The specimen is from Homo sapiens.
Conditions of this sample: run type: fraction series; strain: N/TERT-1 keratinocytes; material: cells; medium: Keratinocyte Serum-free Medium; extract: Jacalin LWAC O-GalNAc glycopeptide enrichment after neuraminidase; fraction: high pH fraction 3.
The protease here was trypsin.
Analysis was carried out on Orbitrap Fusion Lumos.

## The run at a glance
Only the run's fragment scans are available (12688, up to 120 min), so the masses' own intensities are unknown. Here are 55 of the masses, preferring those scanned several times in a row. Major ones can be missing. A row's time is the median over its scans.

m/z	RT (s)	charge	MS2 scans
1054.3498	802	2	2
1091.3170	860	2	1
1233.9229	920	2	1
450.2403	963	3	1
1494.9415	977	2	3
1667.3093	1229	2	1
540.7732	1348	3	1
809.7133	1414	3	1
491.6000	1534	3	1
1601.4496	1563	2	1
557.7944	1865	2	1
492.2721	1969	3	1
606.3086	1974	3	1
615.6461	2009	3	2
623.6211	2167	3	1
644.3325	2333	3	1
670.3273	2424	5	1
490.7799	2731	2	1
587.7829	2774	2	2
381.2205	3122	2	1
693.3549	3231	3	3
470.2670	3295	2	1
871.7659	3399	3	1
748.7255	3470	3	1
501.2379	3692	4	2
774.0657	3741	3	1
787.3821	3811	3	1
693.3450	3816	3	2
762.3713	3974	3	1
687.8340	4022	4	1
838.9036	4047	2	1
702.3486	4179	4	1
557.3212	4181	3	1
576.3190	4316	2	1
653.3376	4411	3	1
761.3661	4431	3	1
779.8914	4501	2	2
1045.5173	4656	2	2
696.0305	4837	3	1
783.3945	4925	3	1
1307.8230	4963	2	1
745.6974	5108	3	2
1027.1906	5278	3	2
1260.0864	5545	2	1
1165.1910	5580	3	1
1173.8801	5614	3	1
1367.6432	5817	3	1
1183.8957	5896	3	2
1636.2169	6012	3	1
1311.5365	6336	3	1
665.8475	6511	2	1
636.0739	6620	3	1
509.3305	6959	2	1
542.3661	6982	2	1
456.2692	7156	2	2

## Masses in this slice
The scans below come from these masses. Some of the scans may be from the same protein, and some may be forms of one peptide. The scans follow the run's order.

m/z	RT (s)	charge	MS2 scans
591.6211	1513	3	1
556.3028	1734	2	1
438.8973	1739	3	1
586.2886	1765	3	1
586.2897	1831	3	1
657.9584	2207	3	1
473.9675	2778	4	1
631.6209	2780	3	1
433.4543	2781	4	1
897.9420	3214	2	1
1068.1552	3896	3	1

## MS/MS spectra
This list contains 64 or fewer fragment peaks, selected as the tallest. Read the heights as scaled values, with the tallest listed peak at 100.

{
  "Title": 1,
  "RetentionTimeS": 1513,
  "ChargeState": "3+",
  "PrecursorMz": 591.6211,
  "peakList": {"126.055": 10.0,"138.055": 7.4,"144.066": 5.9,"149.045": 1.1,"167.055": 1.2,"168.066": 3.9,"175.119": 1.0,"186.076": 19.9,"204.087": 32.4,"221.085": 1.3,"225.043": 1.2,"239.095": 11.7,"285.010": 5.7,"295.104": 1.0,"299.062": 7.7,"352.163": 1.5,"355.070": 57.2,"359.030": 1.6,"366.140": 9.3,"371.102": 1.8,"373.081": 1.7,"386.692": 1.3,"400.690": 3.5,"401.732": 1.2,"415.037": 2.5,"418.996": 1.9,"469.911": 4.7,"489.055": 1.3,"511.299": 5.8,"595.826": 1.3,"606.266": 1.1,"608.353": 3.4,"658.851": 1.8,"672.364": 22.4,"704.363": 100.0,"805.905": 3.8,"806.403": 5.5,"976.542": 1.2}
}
Interpreted peaks: none made
Leading candidate: unknown

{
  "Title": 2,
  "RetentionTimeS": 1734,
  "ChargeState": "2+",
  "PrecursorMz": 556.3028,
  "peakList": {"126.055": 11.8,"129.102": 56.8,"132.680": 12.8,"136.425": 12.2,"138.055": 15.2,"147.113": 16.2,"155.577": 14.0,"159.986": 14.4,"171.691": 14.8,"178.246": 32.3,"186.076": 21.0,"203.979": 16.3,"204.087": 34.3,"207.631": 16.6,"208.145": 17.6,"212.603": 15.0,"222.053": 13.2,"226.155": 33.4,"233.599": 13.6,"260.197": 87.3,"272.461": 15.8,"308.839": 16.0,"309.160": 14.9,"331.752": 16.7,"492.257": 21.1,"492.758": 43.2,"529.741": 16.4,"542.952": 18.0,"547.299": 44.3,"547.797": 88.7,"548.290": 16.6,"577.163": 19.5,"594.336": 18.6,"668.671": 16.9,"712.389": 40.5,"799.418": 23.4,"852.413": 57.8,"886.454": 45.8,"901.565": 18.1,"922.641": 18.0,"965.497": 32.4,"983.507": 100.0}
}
Interpreted peaks:
147.11 y1
260.20 y2
712.39 y6
799.42 y7
886.45 y8
983.51 y9
492.26 y9 2+
226.16 b2
852.41 b8
965.50 b9
129.10 y1-H2O
208.15 b2-H2O
547.30 precursor-H2O 2+
Leading candidate: KPSSPPEELK
P(correct): 0.99

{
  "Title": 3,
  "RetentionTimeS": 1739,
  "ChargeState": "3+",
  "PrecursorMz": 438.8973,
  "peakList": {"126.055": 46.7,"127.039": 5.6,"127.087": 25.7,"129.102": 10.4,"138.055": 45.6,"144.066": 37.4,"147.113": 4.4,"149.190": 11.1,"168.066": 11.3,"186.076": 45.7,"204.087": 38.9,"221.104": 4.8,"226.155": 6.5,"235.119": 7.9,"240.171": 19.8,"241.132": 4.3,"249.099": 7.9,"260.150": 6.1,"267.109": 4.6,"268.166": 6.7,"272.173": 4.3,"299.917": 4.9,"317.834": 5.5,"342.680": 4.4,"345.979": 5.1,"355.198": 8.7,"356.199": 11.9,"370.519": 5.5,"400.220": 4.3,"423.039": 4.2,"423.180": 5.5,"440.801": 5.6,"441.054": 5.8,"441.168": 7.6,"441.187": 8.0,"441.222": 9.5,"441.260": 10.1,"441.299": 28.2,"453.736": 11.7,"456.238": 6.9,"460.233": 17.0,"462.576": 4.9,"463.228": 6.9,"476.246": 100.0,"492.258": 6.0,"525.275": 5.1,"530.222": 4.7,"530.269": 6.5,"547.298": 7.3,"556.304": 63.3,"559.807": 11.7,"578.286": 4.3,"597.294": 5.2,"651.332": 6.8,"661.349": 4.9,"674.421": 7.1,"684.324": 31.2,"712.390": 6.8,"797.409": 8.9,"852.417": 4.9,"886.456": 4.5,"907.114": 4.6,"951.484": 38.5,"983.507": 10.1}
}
Interpreted peaks:
147.11 y1
712.39 y6
886.46 y8
983.51 y9
492.26 y9 2+
226.16 b2
400.22 b4
852.42 b8
129.10 y1-H2O
138.06 HexNAc fragment
144.07 HexNAc fragment
168.07 HexNAc-2H2O
186.08 HexNAc-H2O
204.09 HexNAc
556.30 Y0 2+
Leading candidate: KPSSPPEELK, carrying O-linked sugar of composition HexNAc1 (+203.079 Da) at an undetermined site
P(correct): 0.90

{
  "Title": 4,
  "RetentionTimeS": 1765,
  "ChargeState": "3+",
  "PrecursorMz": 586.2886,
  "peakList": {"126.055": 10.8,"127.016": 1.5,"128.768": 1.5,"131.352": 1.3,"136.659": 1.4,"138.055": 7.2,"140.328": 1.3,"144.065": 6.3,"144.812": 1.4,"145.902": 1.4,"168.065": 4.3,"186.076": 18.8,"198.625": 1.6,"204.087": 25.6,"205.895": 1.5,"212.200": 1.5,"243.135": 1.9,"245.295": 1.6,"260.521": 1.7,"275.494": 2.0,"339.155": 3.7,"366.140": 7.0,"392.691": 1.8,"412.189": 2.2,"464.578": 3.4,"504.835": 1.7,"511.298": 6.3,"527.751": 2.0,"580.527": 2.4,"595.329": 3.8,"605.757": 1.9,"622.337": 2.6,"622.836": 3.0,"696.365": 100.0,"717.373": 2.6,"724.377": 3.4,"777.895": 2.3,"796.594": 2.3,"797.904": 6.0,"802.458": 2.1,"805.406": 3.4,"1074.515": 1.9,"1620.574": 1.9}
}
Interpreted peaks: none made
Leading candidate: no confident match

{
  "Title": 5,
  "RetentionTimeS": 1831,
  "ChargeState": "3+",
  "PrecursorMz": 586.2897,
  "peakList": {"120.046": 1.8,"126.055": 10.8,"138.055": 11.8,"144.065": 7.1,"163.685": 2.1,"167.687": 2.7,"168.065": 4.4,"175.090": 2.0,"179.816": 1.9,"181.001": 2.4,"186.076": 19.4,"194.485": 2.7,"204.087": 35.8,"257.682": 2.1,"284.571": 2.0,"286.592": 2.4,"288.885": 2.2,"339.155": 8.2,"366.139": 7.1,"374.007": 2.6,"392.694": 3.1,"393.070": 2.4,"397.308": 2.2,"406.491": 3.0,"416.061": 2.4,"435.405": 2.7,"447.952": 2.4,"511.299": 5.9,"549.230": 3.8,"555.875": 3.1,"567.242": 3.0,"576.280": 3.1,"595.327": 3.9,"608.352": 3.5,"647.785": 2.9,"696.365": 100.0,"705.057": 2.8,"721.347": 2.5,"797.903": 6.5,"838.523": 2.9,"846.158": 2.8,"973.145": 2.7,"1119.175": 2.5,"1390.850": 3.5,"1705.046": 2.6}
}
Interpreted peaks: none made
Leading candidate: no peptide assigned

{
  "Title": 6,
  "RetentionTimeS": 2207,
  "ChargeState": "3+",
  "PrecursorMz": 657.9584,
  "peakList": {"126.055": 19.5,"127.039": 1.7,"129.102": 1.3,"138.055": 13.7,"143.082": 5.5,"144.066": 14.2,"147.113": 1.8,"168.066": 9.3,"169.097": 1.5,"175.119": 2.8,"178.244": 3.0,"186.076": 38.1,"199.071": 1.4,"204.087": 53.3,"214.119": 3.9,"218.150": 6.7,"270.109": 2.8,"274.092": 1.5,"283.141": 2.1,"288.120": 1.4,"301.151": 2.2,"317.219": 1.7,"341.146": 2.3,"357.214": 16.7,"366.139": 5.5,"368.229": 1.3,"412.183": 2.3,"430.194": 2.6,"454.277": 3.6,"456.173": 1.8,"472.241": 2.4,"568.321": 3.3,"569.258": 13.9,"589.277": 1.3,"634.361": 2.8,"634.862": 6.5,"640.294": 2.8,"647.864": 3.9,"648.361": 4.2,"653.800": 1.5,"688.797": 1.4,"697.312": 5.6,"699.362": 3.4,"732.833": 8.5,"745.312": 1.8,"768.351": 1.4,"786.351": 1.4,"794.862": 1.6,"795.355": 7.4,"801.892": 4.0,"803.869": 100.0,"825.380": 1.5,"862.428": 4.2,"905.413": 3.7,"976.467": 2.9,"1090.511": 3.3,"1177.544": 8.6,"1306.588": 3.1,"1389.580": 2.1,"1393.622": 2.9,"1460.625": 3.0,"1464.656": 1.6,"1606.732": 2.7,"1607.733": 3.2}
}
Interpreted peaks:
147.11 y1
218.15 y2
317.22 y3
454.28 y4
568.32 y5
699.36 y6
862.43 y7
976.47 y8
1090.51 y9
1177.54 y10
589.28 y10 2+
1306.59 y11
653.80 y11 2+
1393.62 y12
697.31 y12 2+
1464.66 y13
732.83 y13 2+
768.35 y14 2+
143.08 b2
214.12 b3
301.15 b4
430.19 b5
745.31 b8
1389.58 b13
1460.63 b14
129.10 y1-H2O
688.80 y12-NH3 2+
283.14 b4-H2O
412.18 b5-H2O
138.06 HexNAc fragment
144.07 HexNAc fragment
168.07 HexNAc-2H2O
186.08 HexNAc-H2O
204.09 HexNAc
366.14 HexHexNAc
803.87 Y0 2+
905.41 Y1 2+
1606.73 Y0
270.11 internal ASE-H2O
288.12 internal ASE
1607.73 Y0 iso1
Leading candidate: AAASESNNYMNHVAK plus O-linked sugar of composition HexNAc1Hex1 (+365.132 Da), site not determined
P(correct): 0.90

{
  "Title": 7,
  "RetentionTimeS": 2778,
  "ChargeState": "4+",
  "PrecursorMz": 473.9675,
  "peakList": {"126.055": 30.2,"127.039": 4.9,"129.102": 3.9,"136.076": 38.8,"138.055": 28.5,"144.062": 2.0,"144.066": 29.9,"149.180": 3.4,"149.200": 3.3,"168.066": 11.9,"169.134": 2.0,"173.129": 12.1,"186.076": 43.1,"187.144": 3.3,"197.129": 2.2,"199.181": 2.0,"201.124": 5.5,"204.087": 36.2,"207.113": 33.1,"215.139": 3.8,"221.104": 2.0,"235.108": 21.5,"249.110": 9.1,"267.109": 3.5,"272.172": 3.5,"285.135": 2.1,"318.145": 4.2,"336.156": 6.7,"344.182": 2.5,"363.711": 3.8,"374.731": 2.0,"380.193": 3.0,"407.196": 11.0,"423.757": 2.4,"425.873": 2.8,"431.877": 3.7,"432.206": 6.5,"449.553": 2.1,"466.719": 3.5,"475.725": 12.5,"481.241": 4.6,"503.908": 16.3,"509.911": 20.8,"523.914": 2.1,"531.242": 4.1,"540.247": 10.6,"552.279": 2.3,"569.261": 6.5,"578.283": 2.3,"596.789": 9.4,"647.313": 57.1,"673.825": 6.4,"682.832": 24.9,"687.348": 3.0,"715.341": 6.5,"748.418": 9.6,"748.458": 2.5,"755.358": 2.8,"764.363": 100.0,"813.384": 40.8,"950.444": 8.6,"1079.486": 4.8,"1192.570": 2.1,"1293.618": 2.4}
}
Interpreted peaks:
272.17 y2
432.21 y3
569.26 y4
285.14 y4 2+
813.38 y6
407.20 y6 2+
950.44 y7
475.73 y7 2+
1079.49 y8
540.25 y8 2+
1192.57 y9
596.79 y9 2+
1293.62 y10
647.31 y10 2+
431.88 y10 3+
682.83 y11 2+
235.11 b2
336.16 b3
578.28 b5
715.34 b6
531.24 y8-H2O 2+
673.83 y11-H2O 2+
318.15 b3-H2O
207.11 a2
687.35 a6
138.06 HexNAc fragment
144.07 HexNAc fragment
168.07 HexNAc-2H2O
186.08 HexNAc-H2O
204.09 HexNAc
509.91 Y0 3+
764.36 Y0 2+
187.14 internal TL-CO
197.13 internal TL-H2O
215.14 internal TL
267.11 internal EH
344.18 internal TLE
380.19 internal LEH
481.24 internal TLEH
136.08 Imm-Y
Leading candidate: YAT(O-HexNAc1Hex1)LEHPFHC(cam)PR
P(correct): 0.90

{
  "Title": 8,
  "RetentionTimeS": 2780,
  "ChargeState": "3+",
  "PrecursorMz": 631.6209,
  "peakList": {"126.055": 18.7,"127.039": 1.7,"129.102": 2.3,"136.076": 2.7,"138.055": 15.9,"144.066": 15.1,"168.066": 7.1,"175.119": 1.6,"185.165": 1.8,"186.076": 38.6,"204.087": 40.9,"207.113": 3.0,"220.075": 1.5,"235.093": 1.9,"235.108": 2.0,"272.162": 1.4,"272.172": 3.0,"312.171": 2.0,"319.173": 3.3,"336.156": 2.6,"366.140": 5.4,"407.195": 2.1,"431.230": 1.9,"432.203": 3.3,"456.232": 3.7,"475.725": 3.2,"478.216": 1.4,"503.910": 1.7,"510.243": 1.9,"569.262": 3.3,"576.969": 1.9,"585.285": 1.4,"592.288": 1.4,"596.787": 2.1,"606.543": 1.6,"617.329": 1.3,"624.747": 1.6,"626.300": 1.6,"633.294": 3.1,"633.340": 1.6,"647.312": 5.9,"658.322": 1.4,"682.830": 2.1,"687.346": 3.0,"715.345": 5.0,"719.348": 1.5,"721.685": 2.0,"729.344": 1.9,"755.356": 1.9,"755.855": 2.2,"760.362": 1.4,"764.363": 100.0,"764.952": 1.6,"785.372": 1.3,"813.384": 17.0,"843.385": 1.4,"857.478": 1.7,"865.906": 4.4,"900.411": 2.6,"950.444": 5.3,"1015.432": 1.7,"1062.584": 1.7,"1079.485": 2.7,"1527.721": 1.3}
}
Interpreted peaks:
175.12 y1
272.17 y2
432.20 y3
569.26 y4
813.38 y6
407.20 y6 2+
950.44 y7
475.73 y7 2+
1079.49 y8
596.79 y9 2+
647.31 y10 2+
682.83 y11 2+
235.11 b2
336.16 b3
715.35 b6
431.23 b4-H2O
207.11 a2
687.35 a6
138.06 HexNAc fragment
144.07 HexNAc fragment
168.07 HexNAc-2H2O
186.08 HexNAc-H2O
204.09 HexNAc
366.14 HexHexNAc
764.36 Y0 2+
865.91 Y1 2+
1527.72 Y0
136.08 Imm-Y
Leading candidate: YAT(O-HexNAc1Hex1)LEHPFHC(cam)PR
P(correct): 0.90

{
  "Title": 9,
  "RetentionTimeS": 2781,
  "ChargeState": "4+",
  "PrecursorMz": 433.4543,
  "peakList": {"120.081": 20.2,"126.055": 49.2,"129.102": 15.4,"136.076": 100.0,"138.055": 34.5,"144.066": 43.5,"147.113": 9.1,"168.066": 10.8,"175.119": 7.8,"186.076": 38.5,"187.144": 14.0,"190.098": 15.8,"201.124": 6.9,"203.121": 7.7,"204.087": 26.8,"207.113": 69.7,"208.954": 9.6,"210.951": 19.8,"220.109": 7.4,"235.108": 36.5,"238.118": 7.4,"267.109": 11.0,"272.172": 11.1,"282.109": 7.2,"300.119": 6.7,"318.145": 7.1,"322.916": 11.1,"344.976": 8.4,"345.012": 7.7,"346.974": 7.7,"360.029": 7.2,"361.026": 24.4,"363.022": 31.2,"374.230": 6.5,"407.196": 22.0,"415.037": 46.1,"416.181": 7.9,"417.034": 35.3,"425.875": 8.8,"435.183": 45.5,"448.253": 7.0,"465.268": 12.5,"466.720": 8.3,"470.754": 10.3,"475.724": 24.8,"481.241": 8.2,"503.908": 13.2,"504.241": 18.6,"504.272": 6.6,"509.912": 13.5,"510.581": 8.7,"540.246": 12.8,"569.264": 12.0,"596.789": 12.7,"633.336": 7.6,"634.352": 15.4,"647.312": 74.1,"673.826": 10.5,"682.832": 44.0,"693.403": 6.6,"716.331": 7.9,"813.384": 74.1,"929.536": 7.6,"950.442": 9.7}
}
Interpreted peaks:
175.12 y1
272.17 y2
569.26 y4
716.33 y5
813.38 y6
407.20 y6 2+
950.44 y7
475.72 y7 2+
540.25 y8 2+
596.79 y9 2+
647.31 y10 2+
682.83 y11 2+
235.11 b2
673.83 y11-H2O 2+
318.15 b3-H2O
207.11 a2
138.06 HexNAc fragment
144.07 HexNAc fragment
168.07 HexNAc-2H2O
186.08 HexNAc-H2O
204.09 HexNAc
509.91 Y0 3+
267.11 internal EH
481.24 internal TLEH
120.08 Imm-F
136.08 Imm-Y
Leading candidate: YAT(O-HexNAc1)LEHPFHC(cam)PR
P(correct): 0.90

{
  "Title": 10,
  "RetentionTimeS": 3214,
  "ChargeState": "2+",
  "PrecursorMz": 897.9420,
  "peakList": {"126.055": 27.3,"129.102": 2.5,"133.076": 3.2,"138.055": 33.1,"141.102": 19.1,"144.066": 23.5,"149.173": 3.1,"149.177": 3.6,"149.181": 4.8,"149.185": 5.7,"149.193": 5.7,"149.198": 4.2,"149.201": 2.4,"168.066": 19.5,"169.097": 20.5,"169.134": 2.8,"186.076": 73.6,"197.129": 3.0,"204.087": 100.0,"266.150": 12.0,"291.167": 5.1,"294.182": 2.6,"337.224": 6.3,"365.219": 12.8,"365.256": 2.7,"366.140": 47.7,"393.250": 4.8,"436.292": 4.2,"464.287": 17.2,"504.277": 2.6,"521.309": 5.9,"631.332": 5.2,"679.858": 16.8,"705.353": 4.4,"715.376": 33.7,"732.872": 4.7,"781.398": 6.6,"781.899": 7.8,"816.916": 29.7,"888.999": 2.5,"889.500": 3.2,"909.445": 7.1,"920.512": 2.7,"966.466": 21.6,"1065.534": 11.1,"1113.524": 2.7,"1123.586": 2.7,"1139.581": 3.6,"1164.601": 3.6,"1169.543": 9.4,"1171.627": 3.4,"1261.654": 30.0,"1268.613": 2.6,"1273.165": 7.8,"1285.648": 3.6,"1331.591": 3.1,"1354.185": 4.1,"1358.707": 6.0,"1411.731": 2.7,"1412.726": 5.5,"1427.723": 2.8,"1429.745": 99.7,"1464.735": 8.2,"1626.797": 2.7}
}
Interpreted peaks:
291.17 y3
504.28 y5
705.35 y7
909.45 y9
966.47 y10
1065.53 y11
1164.60 y12
1261.65 y13
631.33 y13 2+
1358.71 y14
679.86 y14 2+
169.10 b2
266.15 b3
365.22 b4
464.29 b5
521.31 b6
1139.58 b12
129.10 y1-H2O
141.10 a2
337.22 a4
436.29 a5
138.06 HexNAc fragment
144.07 HexNAc fragment
168.07 HexNAc-2H2O
186.08 HexNAc-H2O
204.09 HexNAc
366.14 HexHexNAc
715.38 Y0 2+
816.92 Y1 2+
1429.75 Y0
169.13 internal PV-CO
197.13 internal PV
294.18 internal PPV
393.25 internal PPVV
Leading candidate: APPVVGGFNSNVGSK + O-linked sugar of composition HexNAc1Hex1 (+365.132 Da) (site open)
P(correct): 0.90

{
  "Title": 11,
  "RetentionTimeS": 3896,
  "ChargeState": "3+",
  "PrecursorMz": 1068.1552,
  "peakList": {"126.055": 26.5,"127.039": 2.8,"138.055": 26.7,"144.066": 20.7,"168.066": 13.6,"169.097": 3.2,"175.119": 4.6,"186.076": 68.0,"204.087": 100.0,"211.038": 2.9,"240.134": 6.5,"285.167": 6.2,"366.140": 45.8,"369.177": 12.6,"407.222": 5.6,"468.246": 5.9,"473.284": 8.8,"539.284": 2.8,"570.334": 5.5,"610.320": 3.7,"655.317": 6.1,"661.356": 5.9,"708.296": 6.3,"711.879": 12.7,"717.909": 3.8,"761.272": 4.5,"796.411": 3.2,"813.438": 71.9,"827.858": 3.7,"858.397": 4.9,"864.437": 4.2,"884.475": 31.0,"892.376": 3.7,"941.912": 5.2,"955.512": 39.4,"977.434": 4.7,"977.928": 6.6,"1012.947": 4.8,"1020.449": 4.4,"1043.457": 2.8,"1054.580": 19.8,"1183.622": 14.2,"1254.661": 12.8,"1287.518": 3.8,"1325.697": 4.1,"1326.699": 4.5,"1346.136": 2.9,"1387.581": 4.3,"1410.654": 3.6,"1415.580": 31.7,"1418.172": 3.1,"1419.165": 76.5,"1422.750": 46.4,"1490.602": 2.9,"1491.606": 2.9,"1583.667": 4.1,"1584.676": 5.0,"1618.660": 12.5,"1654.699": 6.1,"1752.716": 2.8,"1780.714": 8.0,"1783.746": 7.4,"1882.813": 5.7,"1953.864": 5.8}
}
Interpreted peaks:
175.12 y1
473.28 y4
813.44 y7
407.22 y7 2+
884.48 y8
955.51 y9
1054.58 y10
1183.62 y11
1254.66 y12
1325.70 y13
1422.75 y14
711.88 y14 2+
285.17 b3
655.32 b7
1287.52 b13
1415.58 b14
708.30 b14 2+
1583.67 b16
1654.70 b17
827.86 b17 2+
1783.75 b18
892.38 b18 2+
1882.81 b19
941.91 b19 2+
1953.86 b20
977.43 b20 2+
1012.95 b21 2+
796.41 y7-NH3
1346.14 y26-H2O 2+
1387.58 a14
138.06 HexNAc fragment
144.07 HexNAc fragment
168.07 HexNAc-2H2O
186.08 HexNAc-H2O
204.09 HexNAc
366.14 HexHexNAc
1419.17 Y0 2+
169.10 internal PA
240.13 internal PAA
369.18 internal PAAE
468.25 internal PAAEV
539.28 internal PAAEVA
977.93 b20 2+ iso1
1326.70 y13 iso1
1584.68 b16 iso1
Leading candidate: GARPSGEPGC(cam)SC(cam)AQPAAEVAAPGWAQVR + O-linked sugar of composition HexNAc1Hex1 (+365.132 Da) (site open)
P(correct): 0.90

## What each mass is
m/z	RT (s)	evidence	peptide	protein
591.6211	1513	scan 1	unassigned	-
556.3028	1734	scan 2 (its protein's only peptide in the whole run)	KPSSPPEELK	PLAU (rests on one peptide)
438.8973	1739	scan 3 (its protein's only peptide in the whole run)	KPSSPPEELK plus O-linked sugar of composition HexNAc1 (+203.079 Da), site not determined	PLAU (rests on one peptide)
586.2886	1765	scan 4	unassigned	-
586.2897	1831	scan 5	unassigned	-
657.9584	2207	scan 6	AAASESNNYMNHVAK and O-linked sugar of composition HexNAc1Hex1 (+365.132 Da), position not fixed by the fragments	GLCE
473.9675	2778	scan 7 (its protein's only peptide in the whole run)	YAT(O-HexNAc1Hex1)LEHPFHC(cam)PR	FZD2 (rests on one peptide)
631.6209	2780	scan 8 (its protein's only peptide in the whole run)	YAT(O-HexNAc1Hex1)LEHPFHC(cam)PR	FZD2 (rests on one peptide)
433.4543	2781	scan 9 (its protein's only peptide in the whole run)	YAT(O-HexNAc1)LEHPFHC(cam)PR	FZD2 (rests on one peptide)
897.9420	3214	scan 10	APPVVGGFNSNVGSK with O-linked sugar of composition HexNAc1Hex1 (+365.132 Da) (unlocalised)	GLCE
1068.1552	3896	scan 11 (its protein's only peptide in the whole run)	GARPSGEPGC(cam)SC(cam)AQPAAEVAAPGWAQVR and O-linked sugar of composition HexNAc1Hex1 (+365.132 Da), position not fixed by the fragments	FAM20C (rests on one peptide)

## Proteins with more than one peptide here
- Scans 6 and 10: 2 peptides of D-glucuronyl C5-epimerase (GLCE, O94923). These scans cover residues 56-70 and 84-98 of its 617 residues.